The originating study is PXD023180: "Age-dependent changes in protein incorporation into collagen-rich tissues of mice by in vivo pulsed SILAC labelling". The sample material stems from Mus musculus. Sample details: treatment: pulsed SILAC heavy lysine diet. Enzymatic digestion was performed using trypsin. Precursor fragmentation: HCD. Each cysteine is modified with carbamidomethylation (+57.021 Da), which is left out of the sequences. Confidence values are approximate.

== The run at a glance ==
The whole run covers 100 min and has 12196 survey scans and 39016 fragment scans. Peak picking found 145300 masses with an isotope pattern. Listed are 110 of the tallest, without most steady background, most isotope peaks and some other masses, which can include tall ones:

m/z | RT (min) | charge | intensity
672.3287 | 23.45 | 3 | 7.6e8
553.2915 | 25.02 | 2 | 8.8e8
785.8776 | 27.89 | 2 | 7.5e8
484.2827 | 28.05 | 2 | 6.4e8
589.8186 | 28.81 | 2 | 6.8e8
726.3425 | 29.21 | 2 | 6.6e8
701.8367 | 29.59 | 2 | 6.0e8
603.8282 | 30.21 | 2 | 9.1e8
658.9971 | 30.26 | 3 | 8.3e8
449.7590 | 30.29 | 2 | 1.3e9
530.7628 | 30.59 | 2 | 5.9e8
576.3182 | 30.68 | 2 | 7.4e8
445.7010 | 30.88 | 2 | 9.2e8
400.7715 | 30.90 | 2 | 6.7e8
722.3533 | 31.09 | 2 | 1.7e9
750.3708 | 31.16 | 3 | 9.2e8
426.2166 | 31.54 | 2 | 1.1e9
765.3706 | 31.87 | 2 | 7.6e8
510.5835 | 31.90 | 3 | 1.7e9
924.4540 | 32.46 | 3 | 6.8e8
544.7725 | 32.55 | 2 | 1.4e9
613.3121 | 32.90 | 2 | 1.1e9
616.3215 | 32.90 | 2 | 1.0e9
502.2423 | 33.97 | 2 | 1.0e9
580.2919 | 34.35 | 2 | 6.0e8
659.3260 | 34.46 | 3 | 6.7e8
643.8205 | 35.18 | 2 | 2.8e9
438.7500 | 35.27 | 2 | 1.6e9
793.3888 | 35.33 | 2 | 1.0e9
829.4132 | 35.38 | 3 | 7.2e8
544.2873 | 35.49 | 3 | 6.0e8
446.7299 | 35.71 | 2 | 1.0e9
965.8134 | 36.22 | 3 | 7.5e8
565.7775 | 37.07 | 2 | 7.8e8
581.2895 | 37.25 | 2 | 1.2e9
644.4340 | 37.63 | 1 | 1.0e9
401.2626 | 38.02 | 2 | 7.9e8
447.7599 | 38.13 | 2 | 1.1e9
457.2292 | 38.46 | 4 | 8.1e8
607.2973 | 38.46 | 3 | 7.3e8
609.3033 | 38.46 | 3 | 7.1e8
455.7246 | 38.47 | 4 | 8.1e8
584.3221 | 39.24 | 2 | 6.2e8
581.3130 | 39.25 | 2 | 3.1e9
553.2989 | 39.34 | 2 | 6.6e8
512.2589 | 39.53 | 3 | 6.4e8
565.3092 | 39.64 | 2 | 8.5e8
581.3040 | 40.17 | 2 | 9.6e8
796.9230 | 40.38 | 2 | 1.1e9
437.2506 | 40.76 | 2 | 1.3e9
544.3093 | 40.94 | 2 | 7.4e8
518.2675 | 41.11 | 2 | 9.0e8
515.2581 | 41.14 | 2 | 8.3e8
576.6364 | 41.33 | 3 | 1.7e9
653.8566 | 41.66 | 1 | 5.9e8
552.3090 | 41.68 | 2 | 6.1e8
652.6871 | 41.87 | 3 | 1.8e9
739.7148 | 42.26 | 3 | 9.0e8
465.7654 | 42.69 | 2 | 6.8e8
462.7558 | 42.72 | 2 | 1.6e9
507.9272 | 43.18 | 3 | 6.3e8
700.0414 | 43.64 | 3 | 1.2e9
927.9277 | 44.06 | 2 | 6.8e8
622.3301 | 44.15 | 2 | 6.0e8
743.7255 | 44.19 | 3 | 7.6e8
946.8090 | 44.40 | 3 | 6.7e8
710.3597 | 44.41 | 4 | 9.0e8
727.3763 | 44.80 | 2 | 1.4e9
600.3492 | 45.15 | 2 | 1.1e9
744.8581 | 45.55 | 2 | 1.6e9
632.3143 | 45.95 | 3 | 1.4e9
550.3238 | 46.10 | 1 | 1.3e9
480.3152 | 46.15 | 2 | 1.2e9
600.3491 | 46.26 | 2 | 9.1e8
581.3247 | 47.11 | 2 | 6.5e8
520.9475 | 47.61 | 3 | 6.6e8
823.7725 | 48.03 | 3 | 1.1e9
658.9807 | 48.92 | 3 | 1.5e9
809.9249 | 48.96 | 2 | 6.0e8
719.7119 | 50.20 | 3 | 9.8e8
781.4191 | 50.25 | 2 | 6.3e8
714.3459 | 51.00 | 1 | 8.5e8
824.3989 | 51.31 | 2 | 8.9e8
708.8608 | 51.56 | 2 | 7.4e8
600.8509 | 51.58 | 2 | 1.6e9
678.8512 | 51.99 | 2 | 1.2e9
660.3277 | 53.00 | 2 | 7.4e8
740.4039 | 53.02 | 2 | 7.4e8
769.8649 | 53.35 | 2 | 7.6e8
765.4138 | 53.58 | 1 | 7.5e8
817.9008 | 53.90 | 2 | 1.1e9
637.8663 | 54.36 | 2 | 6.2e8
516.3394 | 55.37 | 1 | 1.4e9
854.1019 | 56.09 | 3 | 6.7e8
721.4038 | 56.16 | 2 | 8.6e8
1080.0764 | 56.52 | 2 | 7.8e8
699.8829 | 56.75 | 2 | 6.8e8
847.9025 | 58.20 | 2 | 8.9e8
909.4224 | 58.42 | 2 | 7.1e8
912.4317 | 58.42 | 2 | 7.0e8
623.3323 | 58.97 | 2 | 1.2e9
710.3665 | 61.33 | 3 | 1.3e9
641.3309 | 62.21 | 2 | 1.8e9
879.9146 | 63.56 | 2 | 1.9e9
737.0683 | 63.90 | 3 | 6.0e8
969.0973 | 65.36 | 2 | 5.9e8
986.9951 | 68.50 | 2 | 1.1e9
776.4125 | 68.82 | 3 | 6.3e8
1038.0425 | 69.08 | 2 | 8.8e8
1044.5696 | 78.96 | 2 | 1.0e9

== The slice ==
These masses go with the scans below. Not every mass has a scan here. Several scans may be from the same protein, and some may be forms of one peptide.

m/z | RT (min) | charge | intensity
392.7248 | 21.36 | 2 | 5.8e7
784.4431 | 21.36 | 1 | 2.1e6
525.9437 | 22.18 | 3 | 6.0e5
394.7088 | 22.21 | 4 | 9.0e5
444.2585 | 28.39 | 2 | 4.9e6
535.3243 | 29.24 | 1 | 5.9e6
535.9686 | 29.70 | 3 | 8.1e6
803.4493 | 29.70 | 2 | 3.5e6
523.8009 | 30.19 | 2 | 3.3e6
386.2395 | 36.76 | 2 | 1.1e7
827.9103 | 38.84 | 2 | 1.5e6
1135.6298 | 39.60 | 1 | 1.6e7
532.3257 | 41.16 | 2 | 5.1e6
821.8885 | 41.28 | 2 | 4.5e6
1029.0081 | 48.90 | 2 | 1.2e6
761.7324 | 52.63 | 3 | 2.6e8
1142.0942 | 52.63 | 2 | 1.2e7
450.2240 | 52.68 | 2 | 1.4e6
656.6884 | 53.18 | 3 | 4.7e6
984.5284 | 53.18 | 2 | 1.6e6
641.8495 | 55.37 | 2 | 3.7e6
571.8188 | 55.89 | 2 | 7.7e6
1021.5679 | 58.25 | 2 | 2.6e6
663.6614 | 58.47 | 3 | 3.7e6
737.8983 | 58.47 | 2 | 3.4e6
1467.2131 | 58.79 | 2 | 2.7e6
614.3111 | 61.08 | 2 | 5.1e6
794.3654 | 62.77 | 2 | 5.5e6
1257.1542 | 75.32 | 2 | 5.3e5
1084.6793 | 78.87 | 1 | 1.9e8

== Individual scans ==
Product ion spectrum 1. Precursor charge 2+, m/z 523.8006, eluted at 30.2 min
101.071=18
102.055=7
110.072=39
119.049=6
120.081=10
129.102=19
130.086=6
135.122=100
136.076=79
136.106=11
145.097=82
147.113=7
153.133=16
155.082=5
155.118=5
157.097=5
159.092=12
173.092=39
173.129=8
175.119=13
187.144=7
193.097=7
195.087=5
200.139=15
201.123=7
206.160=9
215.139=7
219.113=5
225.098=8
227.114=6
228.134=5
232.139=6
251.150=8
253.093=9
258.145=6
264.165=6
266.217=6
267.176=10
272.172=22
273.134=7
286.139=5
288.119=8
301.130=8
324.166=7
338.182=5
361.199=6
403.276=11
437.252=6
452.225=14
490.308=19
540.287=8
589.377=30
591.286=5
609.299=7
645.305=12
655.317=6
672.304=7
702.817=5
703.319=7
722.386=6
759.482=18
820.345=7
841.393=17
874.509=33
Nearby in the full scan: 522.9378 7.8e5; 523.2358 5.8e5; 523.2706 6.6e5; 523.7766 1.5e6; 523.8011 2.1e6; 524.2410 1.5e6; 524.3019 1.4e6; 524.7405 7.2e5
Labelled peaks:
ion	m/z
y1 +K[Label:13C(6)]	153.13
y2 +L	266.22
y3 +H	403.28
y4 +S	490.31
y5 +V	589.38
y7 +GI	759.48
y8 +D	874.51
b2 +TA	173.09
b3 +D	288.12
y1-H2O	135.12
y1-NH3	136.11
b2-H2O	155.08
a2	145.10
internal DGI	286.14
internal VSH	324.17
internal SHL	338.18
internal IVSH	437.25
immonium H	110.07
Shortlist:
  TADGIVSHLK[Label:13C(6)] | 99%

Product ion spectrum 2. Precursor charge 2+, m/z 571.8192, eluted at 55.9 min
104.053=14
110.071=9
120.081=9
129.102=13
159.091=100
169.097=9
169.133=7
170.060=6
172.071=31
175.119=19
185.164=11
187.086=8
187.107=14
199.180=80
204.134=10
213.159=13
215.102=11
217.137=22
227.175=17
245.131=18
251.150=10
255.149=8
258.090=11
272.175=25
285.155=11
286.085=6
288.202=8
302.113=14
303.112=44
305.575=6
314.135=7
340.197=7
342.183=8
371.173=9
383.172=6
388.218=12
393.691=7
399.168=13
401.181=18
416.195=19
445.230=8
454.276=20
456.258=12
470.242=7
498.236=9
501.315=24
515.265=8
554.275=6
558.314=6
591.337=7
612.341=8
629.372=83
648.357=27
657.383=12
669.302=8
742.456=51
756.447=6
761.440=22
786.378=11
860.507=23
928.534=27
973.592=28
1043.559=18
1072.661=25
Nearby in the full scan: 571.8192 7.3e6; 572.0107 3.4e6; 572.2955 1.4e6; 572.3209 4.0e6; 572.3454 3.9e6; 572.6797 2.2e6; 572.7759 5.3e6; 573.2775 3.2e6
Labelled peaks:
ion	m/z
y1 +R	175.12
y2 +L	288.20
y4 +NV	501.32
y5 +Q	629.37
y6 +I	742.46
y7 +W	928.53
y8 +D	1043.56
b2 +VD	215.10
b3 +W	401.18
y5-NH3	612.34
y7-NH3^2+	456.26
b3-H2O	383.17
a2	187.11
immonium W	159.09
Shortlist:
  VDWIQNVLR | 99%

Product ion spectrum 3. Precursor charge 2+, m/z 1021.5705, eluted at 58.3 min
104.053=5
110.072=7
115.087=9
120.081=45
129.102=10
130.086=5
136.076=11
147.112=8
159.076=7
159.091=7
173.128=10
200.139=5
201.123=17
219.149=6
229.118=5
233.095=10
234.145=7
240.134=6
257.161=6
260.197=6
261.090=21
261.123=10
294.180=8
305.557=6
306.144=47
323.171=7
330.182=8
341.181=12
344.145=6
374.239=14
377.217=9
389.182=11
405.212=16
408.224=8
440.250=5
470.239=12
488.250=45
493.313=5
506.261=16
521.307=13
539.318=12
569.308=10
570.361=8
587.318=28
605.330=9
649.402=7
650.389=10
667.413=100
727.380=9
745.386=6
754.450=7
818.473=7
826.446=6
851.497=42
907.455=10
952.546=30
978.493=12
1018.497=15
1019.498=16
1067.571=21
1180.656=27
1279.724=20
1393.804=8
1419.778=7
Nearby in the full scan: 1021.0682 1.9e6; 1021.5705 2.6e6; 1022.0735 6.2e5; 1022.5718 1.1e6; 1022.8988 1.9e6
Labelled peaks: none made
Shortlist: none found

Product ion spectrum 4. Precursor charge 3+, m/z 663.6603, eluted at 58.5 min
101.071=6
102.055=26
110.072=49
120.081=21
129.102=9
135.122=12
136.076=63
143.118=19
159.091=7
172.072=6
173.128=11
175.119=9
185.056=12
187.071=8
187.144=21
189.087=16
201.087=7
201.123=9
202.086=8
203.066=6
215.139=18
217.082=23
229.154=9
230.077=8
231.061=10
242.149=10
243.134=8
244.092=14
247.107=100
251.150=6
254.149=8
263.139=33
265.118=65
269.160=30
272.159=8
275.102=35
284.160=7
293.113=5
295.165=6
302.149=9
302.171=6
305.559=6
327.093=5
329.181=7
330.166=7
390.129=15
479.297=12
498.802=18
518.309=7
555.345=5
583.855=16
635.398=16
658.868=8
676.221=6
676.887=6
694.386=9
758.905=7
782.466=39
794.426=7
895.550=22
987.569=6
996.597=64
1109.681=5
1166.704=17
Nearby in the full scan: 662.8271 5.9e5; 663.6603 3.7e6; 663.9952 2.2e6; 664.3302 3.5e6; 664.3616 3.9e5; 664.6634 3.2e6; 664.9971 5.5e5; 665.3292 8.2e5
Labelled peaks:
ion	m/z
y2 +HL	269.16
y4 +PL	479.30
y5 +R	635.40
y6 +F	782.47
y7 +I	895.55
y8 +T	996.60
y8^2+	498.80
y9 +I	1109.68
y9^2+	555.35
y10 +G	1166.70
y10^2+	583.86
y12^2+ +GE	676.89
b2 +EY	293.11
y2-H2O	251.15
b2-H2O	275.10
b3-H2O	390.13
b6-H2O	676.22
a1	102.06
a2	265.12
internal NG	172.07
internal GE	187.07
internal IT-CO	187.14
internal DD-CO	203.07
internal IT	215.14
internal DN	230.08
internal DD	231.06
internal GEG	244.09
internal GIT-H2O	254.15
internal GIT	272.16
internal TIFR	518.31
immonium H	110.07
immonium F	120.08
immonium Y	136.08
Shortlist:
  EYDDNGEGITIFRPLHL | 99%

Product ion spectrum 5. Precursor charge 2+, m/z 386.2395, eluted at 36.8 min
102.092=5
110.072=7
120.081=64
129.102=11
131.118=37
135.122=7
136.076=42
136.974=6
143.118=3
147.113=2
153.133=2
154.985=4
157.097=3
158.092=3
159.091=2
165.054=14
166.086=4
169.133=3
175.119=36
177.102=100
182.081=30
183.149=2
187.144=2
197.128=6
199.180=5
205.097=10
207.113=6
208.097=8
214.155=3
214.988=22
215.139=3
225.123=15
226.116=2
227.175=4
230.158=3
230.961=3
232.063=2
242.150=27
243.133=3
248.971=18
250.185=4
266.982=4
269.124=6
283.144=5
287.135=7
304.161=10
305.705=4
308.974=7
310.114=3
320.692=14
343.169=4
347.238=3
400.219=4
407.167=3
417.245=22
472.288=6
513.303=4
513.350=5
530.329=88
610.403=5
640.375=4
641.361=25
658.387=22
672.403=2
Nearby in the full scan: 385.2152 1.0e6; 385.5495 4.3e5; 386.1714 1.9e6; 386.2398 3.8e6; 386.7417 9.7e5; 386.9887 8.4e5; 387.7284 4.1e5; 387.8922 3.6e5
Labelled peaks:
ion	m/z
y1 +R	175.12
y3 +EL	417.25
y4 +L	530.33
y6 +AA	672.40
b3 +VAA	242.15
y1-NH3	158.09
y3-NH3	400.22
y4-NH3	513.30
a2	143.12
a3	214.16
Shortlist:
  VAALELR | 30%

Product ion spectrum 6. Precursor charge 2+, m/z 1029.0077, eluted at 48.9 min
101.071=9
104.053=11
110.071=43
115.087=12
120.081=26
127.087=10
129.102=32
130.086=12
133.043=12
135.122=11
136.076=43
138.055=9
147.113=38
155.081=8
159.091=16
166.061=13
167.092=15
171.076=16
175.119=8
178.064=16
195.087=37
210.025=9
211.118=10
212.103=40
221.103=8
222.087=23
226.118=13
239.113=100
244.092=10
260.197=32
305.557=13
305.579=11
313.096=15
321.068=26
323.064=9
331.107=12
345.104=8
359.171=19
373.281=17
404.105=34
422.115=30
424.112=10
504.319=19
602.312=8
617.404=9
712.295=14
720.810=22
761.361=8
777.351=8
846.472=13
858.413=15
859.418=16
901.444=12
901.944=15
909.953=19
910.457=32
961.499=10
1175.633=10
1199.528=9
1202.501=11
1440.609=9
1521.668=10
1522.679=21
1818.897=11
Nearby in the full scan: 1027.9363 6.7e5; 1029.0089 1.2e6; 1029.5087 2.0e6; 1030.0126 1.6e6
Labelled peaks:
ion	m/z
y1 +K	147.11
y2 +I	260.20
y3 +L	373.28
y4 +M	504.32
y5 +I	617.40
y7 +ND	846.47
y8 +D	961.50
y10 +TL	1175.63
y16	1818.90
y16^2+	909.95
b2 +TH	239.11
b13	1440.61
b13^2+	720.81
b14^2+ +I	777.35
y1-H2O	129.10
y1-NH3	130.09
y16-NH3^2+	901.44
b2-H2O	221.10
b13-NH3^2+	712.30
a2	211.12
internal DND	345.10
internal PNF	359.17
immonium M	104.05
immonium H	110.07
immonium F	120.08
y16-NH3^2+ iso1	901.94
y16^2+ iso1	910.46
Shortlist:
  THPNFNGNTLDNDIMLIK | 99%

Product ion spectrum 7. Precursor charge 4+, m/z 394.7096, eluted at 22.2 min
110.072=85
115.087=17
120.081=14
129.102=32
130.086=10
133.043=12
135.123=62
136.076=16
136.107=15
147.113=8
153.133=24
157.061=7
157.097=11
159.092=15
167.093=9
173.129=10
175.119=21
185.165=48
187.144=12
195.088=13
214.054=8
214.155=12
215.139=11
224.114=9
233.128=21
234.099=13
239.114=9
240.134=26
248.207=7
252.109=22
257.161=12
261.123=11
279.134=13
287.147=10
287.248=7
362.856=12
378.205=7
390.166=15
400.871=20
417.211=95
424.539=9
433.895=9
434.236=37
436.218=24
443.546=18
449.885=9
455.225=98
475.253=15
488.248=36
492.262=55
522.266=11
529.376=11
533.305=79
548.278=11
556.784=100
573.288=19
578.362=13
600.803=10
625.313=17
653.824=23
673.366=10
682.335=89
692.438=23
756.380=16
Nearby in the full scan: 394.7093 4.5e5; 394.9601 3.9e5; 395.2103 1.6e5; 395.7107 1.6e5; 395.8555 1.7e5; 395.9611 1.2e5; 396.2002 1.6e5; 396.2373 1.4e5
Labelled peaks:
ion	m/z
y2 +PY	279.13
y4 +SR	522.27
y6 +PH	756.38
y8^2+ +AR	492.26
y9^2+ +E	556.78
y10^2+ +H	625.31
y10^3+	417.21
y11^2+ +G	653.82
y11^3+	436.22
y12^2+ +G	682.34
y12^3+	455.23
y13^3+ +V	488.25
y2-H2O	261.12
a2	185.17
internal VG-CO	129.10
internal VG	157.10
internal GH-CO	167.09
internal GH	195.09
internal GGH	252.11
immonium H	110.07
immonium Y	136.08
Shortlist:
  IVGGHEARPHSRPY | 99%

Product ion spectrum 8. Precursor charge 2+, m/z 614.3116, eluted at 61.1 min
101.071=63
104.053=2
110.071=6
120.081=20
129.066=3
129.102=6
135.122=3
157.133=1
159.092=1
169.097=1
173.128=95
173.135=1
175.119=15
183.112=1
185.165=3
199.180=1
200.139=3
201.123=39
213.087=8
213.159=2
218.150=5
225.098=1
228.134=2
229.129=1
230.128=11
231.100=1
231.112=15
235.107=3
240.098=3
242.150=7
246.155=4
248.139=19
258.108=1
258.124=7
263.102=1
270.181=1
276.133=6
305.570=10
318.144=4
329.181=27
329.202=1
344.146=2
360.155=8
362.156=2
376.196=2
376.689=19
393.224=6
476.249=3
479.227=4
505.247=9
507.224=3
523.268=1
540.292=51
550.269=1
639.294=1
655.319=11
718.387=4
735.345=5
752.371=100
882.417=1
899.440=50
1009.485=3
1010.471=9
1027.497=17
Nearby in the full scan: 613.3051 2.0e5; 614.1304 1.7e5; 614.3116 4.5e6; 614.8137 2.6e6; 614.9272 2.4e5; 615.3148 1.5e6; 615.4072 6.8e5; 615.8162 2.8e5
Labelled peaks:
ion	m/z
y1 +R	175.12
y2 +A	246.16
y3 +F	393.22
y4 +F	540.29
y5 +D	655.32
y6 +P	752.37
y6^2+	376.69
y7 +F	899.44
y8 +Q	1027.50
b2 +SL	201.12
b3 +Q	329.18
b4 +F	476.25
y2-NH3	229.13
y3-NH3	376.20
y4-NH3	523.27
y6-NH3	735.35
y7-NH3	882.42
y8-H2O	1009.49
y8-NH3	1010.47
y8-H2O^2+	505.25
b2-H2O	183.11
a2	173.13
internal PD	213.09
internal DF-CO	235.11
internal LQ	242.15
internal QF-CO	248.14
internal DF	263.10
internal QF	276.13
internal FPD	360.16
internal FPDF	507.22
immonium Q	101.07
immonium F	120.08
Shortlist:
  SLQFPDFFAR | 99%

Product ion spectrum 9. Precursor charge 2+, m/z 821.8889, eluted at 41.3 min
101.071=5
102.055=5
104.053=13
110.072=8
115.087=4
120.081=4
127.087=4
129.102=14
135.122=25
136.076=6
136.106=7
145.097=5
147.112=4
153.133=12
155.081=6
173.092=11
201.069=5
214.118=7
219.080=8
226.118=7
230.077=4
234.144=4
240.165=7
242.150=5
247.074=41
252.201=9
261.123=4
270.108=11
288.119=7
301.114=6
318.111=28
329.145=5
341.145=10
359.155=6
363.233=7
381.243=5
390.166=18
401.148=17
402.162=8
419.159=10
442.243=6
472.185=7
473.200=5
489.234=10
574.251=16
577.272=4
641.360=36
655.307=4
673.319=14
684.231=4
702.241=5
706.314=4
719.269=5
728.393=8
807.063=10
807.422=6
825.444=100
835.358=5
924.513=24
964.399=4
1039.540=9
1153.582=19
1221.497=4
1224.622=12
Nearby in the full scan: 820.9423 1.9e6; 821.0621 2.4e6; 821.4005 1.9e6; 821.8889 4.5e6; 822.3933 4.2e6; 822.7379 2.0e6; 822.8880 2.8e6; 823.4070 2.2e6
Labelled peaks:
ion	m/z
y1 +K[Label:13C(6)]	153.13
y2 +V	252.20
y3 +E	381.24
y5 +PY	641.36
y6 +S	728.39
y7 +P	825.44
y8 +V	924.51
y9 +D	1039.54
y10 +N	1153.58
y11 +A	1224.62
b2 +MD	247.07
b3 +A	318.11
b4 +T	419.16
b7 +AND	719.27
y1-H2O	135.12
y1-NH3	136.11
y3-H2O	363.23
b4-H2O	401.15
b5-H2O	472.19
b7-NH3	702.24
a2	219.08
internal AT-CO	145.10
internal AT-H2O	155.08
internal AT	173.09
internal ND	230.08
internal PY	261.12
internal DAT-H2O	270.11
internal DAT	288.12
internal AND	301.11
internal NDV	329.15
internal DATA	359.16
internal PYE	390.17
internal TAND	402.16
internal PYEV	489.23
internal PSPYE	574.25
internal PSPYEV	673.32
immonium E	102.06
immonium M	104.05
immonium Y	136.08
Shortlist:
  MDATANDVPSPYEVK[Label:13C(6)] | 99%

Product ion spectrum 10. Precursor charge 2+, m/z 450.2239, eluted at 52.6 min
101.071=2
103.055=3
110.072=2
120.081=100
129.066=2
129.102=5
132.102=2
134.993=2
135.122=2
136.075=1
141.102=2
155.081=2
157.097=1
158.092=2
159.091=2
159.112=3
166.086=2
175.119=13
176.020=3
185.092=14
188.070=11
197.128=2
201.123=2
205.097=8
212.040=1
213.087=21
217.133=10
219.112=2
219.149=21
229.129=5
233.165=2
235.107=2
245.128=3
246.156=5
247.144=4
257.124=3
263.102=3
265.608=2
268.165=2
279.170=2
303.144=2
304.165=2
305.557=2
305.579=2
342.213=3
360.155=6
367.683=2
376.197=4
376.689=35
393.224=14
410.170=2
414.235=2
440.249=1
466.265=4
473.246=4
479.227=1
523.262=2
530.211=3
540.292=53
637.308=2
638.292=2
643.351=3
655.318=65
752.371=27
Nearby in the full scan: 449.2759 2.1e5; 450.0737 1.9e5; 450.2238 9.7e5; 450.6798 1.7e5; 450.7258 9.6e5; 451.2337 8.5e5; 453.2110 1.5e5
Relative to scan 8, this peptide measures about 328.18 Da lighter. Recurring here: scan 8's y1, y2, y3, y4, y5, y6 and y6^2+.
Labelled peaks:
ion	m/z
y1 +R	175.12
y2 +A	246.16
y3 +F	393.22
y4 +F	540.29
y5 +D	655.32
y6 +P	752.37
y6^2+	376.69
b2 +FP	245.13
b3 +D	360.16
y1-NH3	158.09
y2-NH3	229.13
y3-NH3	376.20
y4-NH3	523.26
y5-H2O	637.31
y5-NH3	638.29
y6-H2O^2+	367.68
a2	217.13
internal PD-CO	185.09
internal PD	213.09
internal FA	219.11
internal DF-CO	235.11
internal DF	263.10
internal DFF	410.17
immonium F	120.08
Shortlist:
  FPDFFAR | 99%

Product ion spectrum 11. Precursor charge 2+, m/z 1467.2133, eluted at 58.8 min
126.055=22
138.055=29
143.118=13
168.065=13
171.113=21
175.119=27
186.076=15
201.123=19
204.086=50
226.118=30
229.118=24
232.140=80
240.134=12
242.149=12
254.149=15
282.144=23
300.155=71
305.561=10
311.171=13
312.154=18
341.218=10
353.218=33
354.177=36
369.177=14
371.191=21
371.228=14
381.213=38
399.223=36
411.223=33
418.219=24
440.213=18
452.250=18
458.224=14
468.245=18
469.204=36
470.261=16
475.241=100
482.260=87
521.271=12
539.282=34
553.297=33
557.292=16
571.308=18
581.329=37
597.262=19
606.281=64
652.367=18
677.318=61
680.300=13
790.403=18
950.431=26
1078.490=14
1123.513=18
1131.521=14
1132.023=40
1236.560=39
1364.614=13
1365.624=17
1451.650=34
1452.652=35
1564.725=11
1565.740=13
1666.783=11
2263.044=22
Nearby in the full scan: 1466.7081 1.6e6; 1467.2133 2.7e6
Labelled peaks:
ion	m/z
y1 +R	175.12
y2 +G	232.14
y3 +W	418.22
y4 +G	475.24
y5 +M	606.28
y6 +A	677.32
y7 +L	790.40
y8 +C	950.43
y9 +Q	1078.49
y11 +GT	1236.56
y12 +Q	1364.61
y13 +S	1451.65
y14 +L	1564.73
y20^2+	1131.52
b2 +EV	229.12
b3 +A	300.16
b4 +V	399.22
b5 +A	470.26
b6 +S	557.29
b3-H2O	282.14
b4-H2O	381.21
b5-H2O	452.25
b6-H2O	539.28
b7-H2O	652.37
a2	201.12
a4	371.23
internal VA-CO	143.12
internal VA	171.11
internal PQ	226.12
internal AVA	242.15
internal VAVA	341.22
internal PQQ	354.18
internal DQTL	458.22
internal PQQD	469.20
internal PQQDQ	597.26
y20^2+ iso1	1132.02
y12 iso1	1365.62
y13 iso1	1452.65
y14 iso1	1565.74
Shortlist:
  EVAVASLPQQDQTLSQGTQCLAMGWGR at M+2 | 95%

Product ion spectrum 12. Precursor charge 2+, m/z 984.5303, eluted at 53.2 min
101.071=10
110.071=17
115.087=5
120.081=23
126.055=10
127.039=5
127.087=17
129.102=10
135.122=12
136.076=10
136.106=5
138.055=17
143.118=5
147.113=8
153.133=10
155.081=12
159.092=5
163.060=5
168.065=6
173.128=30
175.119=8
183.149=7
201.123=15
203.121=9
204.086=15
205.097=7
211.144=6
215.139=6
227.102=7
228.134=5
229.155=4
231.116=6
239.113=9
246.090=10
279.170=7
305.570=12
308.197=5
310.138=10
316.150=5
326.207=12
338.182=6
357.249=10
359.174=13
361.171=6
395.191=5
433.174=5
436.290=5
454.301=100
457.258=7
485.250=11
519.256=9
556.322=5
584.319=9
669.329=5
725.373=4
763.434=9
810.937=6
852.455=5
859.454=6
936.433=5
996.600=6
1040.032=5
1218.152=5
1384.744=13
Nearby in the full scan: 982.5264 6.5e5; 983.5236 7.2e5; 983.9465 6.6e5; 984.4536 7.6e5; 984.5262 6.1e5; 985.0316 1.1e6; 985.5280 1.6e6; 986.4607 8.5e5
Labelled peaks:
ion	m/z
y1 +K[Label:13C(6)]	153.13
y10	996.60
y13 +SDW	1384.74
y15^2+ +HV	810.94
b4	485.25
b5 +V	584.32
y1-H2O	135.12
y1-NH3	136.11
y4-H2O	436.29
y16-H2O^2+	852.46
a4	457.26
a5	556.32
internal VTH	338.18
immonium H	110.07
immonium F	120.08
immonium W	159.09
Shortlist:
  FVTHVSDWGSLATISTIK[Label:13C(6)] | 85%

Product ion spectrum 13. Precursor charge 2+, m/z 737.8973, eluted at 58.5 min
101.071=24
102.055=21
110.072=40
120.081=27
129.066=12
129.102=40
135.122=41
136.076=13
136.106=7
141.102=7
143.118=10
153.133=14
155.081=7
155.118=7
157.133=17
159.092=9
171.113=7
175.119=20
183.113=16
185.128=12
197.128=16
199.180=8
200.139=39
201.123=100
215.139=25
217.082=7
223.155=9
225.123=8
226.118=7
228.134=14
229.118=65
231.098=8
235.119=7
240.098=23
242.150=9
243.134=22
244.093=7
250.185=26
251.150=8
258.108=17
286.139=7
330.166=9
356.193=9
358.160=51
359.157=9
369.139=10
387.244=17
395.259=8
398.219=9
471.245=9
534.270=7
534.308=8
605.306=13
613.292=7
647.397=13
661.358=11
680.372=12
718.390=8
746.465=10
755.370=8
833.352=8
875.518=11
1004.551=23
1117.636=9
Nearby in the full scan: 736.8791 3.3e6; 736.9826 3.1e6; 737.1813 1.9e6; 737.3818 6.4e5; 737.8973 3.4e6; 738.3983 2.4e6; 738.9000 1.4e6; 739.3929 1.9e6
Labelled peaks:
ion	m/z
y1 +K[Label:13C(6)]	153.13
y2 +P	250.19
y3 +H	387.24
y4 +F	534.31
y5 +L	647.40
y6 +V	746.47
y8 +EE	1004.55
y9 +I	1117.64
b2 +DL	229.12
b3 +E	358.16
b4 +I	471.25
y1-H2O	135.12
y1-NH3	136.11
a2	201.12
a3	330.17
internal LE-CO	215.14
internal LE-H2O	225.12
internal HP	235.12
internal LE	243.13
internal LFH	398.22
immonium E	102.06
immonium H	110.07
immonium F	120.08
Shortlist:
  DLEIEEVLFHPK[Label:13C(6)] | 99%

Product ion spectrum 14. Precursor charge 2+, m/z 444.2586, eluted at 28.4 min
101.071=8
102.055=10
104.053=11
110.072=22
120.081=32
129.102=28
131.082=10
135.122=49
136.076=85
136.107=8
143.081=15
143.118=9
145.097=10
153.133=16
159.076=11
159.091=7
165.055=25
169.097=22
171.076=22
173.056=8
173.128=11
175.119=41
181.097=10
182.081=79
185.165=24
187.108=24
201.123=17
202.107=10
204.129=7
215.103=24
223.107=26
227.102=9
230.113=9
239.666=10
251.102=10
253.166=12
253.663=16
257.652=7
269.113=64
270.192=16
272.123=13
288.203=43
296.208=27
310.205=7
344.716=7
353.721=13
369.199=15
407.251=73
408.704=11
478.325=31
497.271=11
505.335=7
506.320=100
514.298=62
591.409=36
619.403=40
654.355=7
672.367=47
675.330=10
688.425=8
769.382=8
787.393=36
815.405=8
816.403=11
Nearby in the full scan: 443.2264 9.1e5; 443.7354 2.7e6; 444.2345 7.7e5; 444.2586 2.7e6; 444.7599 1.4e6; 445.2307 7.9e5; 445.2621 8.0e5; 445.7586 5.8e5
Labelled peaks:
ion	m/z
y1 +Y	182.08
y2 +S	269.11
b2 +IR	270.19
b3 +H	407.25
b4 +V	506.32
b4^2+	253.66
b5 +I	619.40
b5^2+	310.21
b6^2+ +S	353.72
y2-H2O	251.10
b2-NH3	253.17
b6-H2O	688.43
b6-H2O^2+	344.72
a4	478.33
a5	591.41
immonium H	110.07
immonium Y	136.08
Shortlist:
  IRHVISY | 95%

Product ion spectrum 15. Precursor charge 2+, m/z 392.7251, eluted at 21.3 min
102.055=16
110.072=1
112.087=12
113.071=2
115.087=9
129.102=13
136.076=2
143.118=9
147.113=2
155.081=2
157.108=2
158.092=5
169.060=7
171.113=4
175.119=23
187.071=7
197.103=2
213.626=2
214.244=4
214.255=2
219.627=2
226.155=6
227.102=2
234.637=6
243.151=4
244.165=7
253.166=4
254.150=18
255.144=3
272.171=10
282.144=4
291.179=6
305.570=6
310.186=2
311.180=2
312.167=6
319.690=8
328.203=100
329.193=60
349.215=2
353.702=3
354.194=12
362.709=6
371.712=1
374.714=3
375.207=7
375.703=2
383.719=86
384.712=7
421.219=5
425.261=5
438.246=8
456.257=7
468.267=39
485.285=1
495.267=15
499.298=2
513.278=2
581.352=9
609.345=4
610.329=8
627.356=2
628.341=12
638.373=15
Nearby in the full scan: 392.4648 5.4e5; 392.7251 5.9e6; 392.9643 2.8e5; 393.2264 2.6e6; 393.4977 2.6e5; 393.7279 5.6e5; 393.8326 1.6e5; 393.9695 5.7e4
Labelled peaks:
ion	m/z
y1 +R	175.12
y2 +P	272.17
y3 +G	329.19
y4^2+ +R	243.15
y6^2+ +GI	328.20
b2 +EG	187.07
b4 +IR	456.26
b5 +G	513.28
b6 +P	610.33
y1-H2O	157.11
y1-NH3	158.09
y2-NH3	255.14
y3-H2O	311.18
y3-NH3	312.17
y4-NH3	468.27
y4-NH3^2+	234.64
y5-NH3	581.35
y5-NH3^2+	291.18
y6-NH3	638.37
y6-NH3^2+	319.69
b2-H2O	169.06
b3-H2O	282.14
b4-H2O	438.25
b4-H2O^2+	219.63
b5-H2O	495.27
a1	102.06
a5	485.29
precursor-H2O^2+	383.72
internal GI-CO	143.12
internal GP	155.08
internal GI	171.11
immonium R-NH3	112.09
Shortlist:
  EGIRGPR | 90%

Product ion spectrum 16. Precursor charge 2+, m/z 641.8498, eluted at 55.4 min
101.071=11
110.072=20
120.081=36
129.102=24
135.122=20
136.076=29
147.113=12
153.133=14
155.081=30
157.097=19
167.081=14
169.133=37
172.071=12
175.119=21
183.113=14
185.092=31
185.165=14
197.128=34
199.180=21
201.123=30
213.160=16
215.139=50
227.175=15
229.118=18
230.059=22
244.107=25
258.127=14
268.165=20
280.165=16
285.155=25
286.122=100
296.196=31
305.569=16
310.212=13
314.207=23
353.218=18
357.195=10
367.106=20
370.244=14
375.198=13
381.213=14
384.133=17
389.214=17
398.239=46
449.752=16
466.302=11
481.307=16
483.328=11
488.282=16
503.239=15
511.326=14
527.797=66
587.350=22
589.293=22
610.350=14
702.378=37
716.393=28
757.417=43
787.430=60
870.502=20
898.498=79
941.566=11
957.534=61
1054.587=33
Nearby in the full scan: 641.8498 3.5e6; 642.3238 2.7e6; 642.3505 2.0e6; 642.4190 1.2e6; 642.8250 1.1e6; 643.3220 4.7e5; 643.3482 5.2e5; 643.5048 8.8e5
Labelled peaks:
ion	m/z
y1 +K[Label:13C(6)]	153.13
y4 +SLQ	481.31
y5 +E	610.35
y6 +F	757.42
y7 +I	870.50
y8 +S	957.53
y9 +P	1054.59
y9^2+	527.80
b2 +LD	229.12
y1-H2O	135.12
a2	201.12
immonium Q	101.07
immonium F	120.08
Shortlist:
  LDPSIFESLQK[Label:13C(6)] | 99%

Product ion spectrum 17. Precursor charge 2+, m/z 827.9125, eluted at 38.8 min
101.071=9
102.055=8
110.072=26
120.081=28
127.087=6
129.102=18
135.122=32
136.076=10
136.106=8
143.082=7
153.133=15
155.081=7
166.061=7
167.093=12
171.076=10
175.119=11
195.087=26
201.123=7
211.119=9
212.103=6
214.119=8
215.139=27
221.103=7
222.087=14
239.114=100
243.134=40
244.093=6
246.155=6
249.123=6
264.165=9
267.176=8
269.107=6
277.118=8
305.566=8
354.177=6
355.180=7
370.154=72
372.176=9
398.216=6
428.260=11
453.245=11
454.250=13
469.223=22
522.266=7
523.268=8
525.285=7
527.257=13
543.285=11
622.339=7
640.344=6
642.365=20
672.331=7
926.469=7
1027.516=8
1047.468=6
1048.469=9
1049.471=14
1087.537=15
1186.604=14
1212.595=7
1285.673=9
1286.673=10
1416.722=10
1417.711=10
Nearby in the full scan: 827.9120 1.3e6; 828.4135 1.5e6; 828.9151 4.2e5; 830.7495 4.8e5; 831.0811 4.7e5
Labelled peaks:
ion	m/z
y1 +K[Label:13C(6)]	153.13
y3 +FQ	428.26
y4 +D	543.29
y5 +E	672.33
y9	1087.54
y10 +V	1186.60
y11 +V	1285.67
y12 +M	1416.72
b2 +TH	239.11
b3 +M	370.15
b4 +V	469.22
y1-H2O	135.12
y1-NH3	136.11
y2-NH3	264.17
b2-H2O	221.10
a2	211.12
internal TL	215.14
internal LE	243.13
internal HM	269.11
immonium Q	101.07
immonium E	102.06
immonium H	110.07
immonium F	120.08
y11 iso1	1286.67
Shortlist:
  THMVVSNTLEDFQK[Label:13C(6)] | 99%

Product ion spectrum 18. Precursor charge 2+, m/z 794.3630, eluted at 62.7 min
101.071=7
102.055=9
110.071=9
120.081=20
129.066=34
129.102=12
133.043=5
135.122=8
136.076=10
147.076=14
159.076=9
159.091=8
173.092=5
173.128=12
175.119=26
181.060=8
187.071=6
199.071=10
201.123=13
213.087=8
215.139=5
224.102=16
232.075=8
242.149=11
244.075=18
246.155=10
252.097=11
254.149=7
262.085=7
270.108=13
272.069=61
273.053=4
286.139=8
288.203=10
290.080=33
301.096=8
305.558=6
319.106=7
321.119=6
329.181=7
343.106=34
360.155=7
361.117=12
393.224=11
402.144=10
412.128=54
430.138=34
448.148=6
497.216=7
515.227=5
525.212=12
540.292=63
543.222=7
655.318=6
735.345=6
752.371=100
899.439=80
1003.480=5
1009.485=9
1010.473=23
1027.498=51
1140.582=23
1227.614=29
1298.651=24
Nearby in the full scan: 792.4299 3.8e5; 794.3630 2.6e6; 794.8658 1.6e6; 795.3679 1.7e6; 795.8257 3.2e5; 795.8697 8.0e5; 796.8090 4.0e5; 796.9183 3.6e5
Against scan 8, this peptide measures about 360.10 Da heavier. The peaks in common include scan 8's y1, y2, y3, y4, y5, y6, y7 and y8.
Labelled peaks:
ion	m/z
y1 +R	175.12
y2 +A	246.16
y3 +F	393.22
y4 +F	540.29
y5 +D	655.32
y6 +P	752.37
y7 +F	899.44
y8 +Q	1027.50
y9 +L	1140.58
y10 +S	1227.61
y11 +A	1298.65
b2 +EC	290.08
b3 +A	361.12
b4 +S	448.15
y6-NH3	735.35
y8-H2O	1009.49
y8-NH3	1010.47
b2-H2O	272.07
b3-H2O	343.11
b4-H2O	430.14
b5-H2O	543.22
a1	102.06
a2	262.09
internal AS	159.08
internal SL-CO	173.13
internal SL	201.12
internal PD	213.09
internal CA	232.08
internal LQ	242.15
internal CAS-H2O	301.10
internal CAS	319.11
internal SLQ	329.18
internal FPD	360.16
immonium Q	101.07
immonium F	120.08
immonium C(cam)	133.04
Shortlist:
  ECASLQFPDFFAR | 99%

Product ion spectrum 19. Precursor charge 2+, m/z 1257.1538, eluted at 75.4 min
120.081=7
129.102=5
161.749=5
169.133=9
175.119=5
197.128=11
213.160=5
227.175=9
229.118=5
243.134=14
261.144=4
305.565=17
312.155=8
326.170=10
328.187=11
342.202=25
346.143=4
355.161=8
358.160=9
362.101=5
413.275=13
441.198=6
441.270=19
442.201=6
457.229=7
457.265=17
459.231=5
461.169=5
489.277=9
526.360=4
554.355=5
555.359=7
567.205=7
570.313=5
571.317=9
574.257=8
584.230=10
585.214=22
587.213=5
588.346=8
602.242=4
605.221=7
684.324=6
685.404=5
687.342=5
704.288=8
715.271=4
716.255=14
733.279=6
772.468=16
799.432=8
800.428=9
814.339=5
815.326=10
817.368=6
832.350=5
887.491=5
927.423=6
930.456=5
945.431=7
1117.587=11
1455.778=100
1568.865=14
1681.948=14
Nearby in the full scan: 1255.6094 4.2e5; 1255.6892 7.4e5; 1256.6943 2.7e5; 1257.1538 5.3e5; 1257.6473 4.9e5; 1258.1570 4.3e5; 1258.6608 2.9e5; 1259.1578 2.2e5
Labelled peaks:
ion	m/z
y1 +R	175.12
y4 +SNL	489.28
y5 +V	588.35
y7 +AI	772.47
y8 +D	887.49
y10 +TE	1117.59
y13 +PQI	1455.78
y14 +L	1568.87
y15 +L	1681.95
b6	602.24
b7 +M	733.28
b8 +V	832.35
b9 +L	945.43
y5-NH3	571.32
b4-NH3	355.16
b6-H2O	584.23
b6-NH3	585.21
b7-H2O	715.27
b7-NH3	716.26
b8-H2O	814.34
b8-NH3	815.33
b9-H2O	927.42
internal VL	213.16
internal LL	227.18
internal DMV	346.14
internal DDM	362.10
internal VDDM	461.17
Shortlist:
  QSGVDDMVLLPQITEDAIVSNLR | 99%

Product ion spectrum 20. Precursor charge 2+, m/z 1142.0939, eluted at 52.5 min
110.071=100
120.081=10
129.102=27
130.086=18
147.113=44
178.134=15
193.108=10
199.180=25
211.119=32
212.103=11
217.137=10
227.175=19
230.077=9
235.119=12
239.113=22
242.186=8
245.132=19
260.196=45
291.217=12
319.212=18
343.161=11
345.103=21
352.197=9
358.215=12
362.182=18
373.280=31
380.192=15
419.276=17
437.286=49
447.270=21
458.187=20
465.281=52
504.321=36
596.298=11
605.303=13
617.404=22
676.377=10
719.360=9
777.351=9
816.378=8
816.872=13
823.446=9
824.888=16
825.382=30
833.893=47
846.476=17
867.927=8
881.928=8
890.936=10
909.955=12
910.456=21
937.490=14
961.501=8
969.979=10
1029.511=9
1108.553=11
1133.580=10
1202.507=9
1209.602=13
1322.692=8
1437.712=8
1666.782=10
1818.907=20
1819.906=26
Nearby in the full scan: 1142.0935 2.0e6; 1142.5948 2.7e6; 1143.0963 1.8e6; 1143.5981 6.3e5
Relative to scan 6, the neutral mass is about 226.17 Da heavier. Shared peaks include scan 6's y2, y3, y4, y5, y7, y8, y16 and y16^2+. Moved by the same mass, divided by the ion's charge: that scan's b2 to 465.28 (b4 here), b13 to 1666.78 (b15 here), b13^2+ to 833.89 (b15^2+ here).
Labelled peaks:
ion	m/z
y1 +K	147.11
y2 +I	260.20
y3 +L	373.28
y4 +M	504.32
y5 +I	617.40
y7 +ND	846.48
y8 +D	961.50
y16	1818.91
y16^2+	909.96
b2 +II	227.18
b4 +TH	465.28
b6 +PN	676.38
b7 +F	823.45
b8 +N	937.49
b10 +GN	1108.55
b11 +T	1209.60
b11^2+	605.30
b12 +L	1322.69
b13 +D	1437.71
b13^2+	719.36
b15 +ND	1666.78
b15^2+	833.89
y1-H2O	129.10
y1-NH3	130.09
y2-H2O	242.19
y17-NH3^2+	969.98
b4-H2O	447.27
b11-H2O^2+	596.30
b15-H2O^2+	824.89
b15-NH3^2+	825.38
b16-NH3^2+	881.93
a2	199.18
a4	437.29
precursor-NH3^2+	1133.58
internal TH-CO	211.12
internal PN	212.10
internal IM-CO	217.14
internal DN	230.08
internal HP	235.12
internal TH	239.11
internal IM	245.13
internal LDN	343.16
internal DND	345.10
internal ITH	352.20
internal IML	358.22
internal LDND	458.19
immonium H	110.07
immonium F	120.08
y16^2+ iso1	910.46
y16 iso1	1819.91
Shortlist:
  IITHPNFNGNTLDNDIMLIK | 99%

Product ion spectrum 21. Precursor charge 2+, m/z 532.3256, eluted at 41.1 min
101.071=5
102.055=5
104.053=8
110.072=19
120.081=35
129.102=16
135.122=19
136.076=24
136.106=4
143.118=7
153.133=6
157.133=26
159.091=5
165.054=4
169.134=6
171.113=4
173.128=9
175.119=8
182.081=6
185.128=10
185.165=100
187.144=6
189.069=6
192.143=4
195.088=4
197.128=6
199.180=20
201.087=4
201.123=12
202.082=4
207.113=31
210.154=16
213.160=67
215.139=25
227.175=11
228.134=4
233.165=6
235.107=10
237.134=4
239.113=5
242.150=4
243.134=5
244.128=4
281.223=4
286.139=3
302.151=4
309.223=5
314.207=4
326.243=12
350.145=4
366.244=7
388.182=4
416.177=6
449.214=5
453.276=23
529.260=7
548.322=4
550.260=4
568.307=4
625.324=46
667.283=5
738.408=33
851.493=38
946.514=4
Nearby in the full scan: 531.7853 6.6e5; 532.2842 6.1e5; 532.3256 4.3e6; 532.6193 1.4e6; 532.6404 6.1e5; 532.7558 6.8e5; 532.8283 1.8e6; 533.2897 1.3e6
Labelled peaks:
ion	m/z
y1 +K[Label:13C(6)]	153.13
y2 +G	210.15
y3 +V	309.22
y4 +G	366.24
y5 +S	453.28
y6 +D	568.31
y7 +G	625.32
y8 +L	738.41
y9 +I	851.49
b2 +VI	213.16
b3 +I	326.24
y1-H2O	135.12
y1-NH3	136.11
y2-H2O	192.14
a2	185.17
internal LG-CO	143.12
internal LG	171.11
internal II-CO	199.18
internal II	227.18
internal SGV	244.13
internal LGD	286.14
Shortlist:
  VIILGDSGVGK[Label:13C(6)] | 99%

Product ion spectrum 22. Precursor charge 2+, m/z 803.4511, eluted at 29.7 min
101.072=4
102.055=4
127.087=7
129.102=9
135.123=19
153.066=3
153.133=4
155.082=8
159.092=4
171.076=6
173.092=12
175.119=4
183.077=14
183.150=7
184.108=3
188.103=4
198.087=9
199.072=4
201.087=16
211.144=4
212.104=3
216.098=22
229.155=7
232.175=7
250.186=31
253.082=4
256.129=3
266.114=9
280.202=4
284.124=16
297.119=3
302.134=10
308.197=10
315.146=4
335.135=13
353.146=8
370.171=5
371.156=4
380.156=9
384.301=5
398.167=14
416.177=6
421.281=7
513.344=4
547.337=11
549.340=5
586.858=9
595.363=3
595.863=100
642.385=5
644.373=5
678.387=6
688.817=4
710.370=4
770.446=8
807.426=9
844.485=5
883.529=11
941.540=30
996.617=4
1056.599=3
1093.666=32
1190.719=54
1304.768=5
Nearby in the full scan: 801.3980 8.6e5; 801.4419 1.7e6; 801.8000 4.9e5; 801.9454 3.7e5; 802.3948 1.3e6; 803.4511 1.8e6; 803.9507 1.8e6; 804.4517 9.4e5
Labelled peaks:
ion	m/z
y1 +K[Label:13C(6)]	153.13
y2 +P	250.19
y3 +K[Label:13C(6)]	384.30
y4 +E	513.34
y5 +E	642.39
y6 +Q	770.45
y7 +I	883.53
y8 +I	996.62
y9 +P	1093.67
y9^2+	547.34
y10 +P	1190.72
y10^2+	595.86
y11 +N	1304.77
b2 +EA	201.09
b3 +T	302.13
b4 +N	416.18
y1-H2O	135.12
y2-H2O	232.18
y10-H2O^2+	586.86
y11-NH3^2+	644.37
b2-H2O	183.08
b3-H2O	284.12
b4-H2O	398.17
a1	102.06
a2	173.09
internal PI-CO	183.15
internal NP-CO	184.11
internal TN-CO	188.10
internal TN-H2O	198.09
internal PI	211.14
internal NP	212.10
internal TN	216.10
internal PPI	308.20
internal PPII	421.28
internal PPIIQ	549.34
internal PPIIQE	678.39
internal PIIQEE	710.37
immonium Q	101.07
Shortlist:
  EATNPPIIQEEK[Label:13C(6)]PK[Label:13C(6)] | 99%

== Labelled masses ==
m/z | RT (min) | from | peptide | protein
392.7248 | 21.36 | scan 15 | EGIRGPR | -
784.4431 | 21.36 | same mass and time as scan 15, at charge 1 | EGIRGPR | -
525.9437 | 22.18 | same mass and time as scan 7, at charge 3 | IVGGHEARPHSRPY | Prtn3
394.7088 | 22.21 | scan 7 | IVGGHEARPHSRPY | Prtn3
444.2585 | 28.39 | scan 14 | IRHVISY | Uqcrq
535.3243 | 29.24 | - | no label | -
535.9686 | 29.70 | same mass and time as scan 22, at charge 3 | EATNPPIIQEEK[Label:13C(6)]PK[Label:13C(6)] | Pdia3
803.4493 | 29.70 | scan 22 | EATNPPIIQEEK[Label:13C(6)]PK[Label:13C(6)] | Pdia3
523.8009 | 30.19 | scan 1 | TADGIVSHLK[Label:13C(6)] | Pdia3
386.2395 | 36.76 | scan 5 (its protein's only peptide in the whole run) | VAALELR (only a guess) | Tgm7, if the peptide is right (rests on one peptide)
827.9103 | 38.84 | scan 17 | THMVVSNTLEDFQK[Label:13C(6)] | Eprs1
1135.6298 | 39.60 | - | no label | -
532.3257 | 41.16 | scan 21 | VIILGDSGVGK[Label:13C(6)] | Rab7a
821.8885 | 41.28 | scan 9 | MDATANDVPSPYEVK[Label:13C(6)] | Pdia3
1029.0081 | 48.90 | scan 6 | THPNFNGNTLDNDIMLIK | Trypsin (P00761) of Sus scrofa, a contaminant
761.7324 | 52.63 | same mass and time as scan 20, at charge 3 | IITHPNFNGNTLDNDIMLIK | Trypsin (P00761) of Sus scrofa, a contaminant
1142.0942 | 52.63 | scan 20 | IITHPNFNGNTLDNDIMLIK | Trypsin (P00761) of Sus scrofa, a contaminant
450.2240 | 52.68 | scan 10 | FPDFFAR | Prtn3
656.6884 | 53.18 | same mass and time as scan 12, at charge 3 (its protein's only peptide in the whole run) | FVTHVSDWGSLATISTIK[Label:13C(6)] | Creg1 (rests on one peptide)
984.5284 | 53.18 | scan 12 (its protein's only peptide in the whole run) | FVTHVSDWGSLATISTIK[Label:13C(6)] | Creg1 (rests on one peptide)
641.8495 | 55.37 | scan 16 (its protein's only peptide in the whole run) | LDPSIFESLQK[Label:13C(6)] | Ruvbl1 (rests on one peptide)
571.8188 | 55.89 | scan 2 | VDWIQNVLR | Prtn3
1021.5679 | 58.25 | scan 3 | no label | -
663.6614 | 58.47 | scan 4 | EYDDNGEGITIFRPLHL | Pdia3
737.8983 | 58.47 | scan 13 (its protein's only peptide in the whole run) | DLEIEEVLFHPK[Label:13C(6)] | Cfb (rests on one peptide)
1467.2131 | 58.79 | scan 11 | EVAVASLPQQDQTLSQGTQCLAMGWGR at M+2 | Prtn3
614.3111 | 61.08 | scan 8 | SLQFPDFFAR | Prtn3
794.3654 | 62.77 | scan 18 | ECASLQFPDFFAR | Prtn3
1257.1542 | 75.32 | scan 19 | QSGVDDMVLLPQITEDAIVSNLR | Myo1f
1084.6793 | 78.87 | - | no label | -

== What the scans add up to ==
- Scans 1, 4, 9 and 22: 4 peptides of Protein disulfide-isomerase A3 (Pdia3, P27773). These scans cover residues 120-129, 195-211, 434-448 and 483-496 of its 505 residues.
- Scans 2, 7, 8, 10, 11 and 18: 6 peptides of Myeloblastin (Prtn3, Q61096). These scans cover residues 30-43, 135-161, 225-237 and 242-250 of its 254 residues.
- Scans 6 and 20: 2 peptides of Trypsin (P00761, Sus scrofa), a common contaminant. These scans cover residues 78-97 of its 231 residues.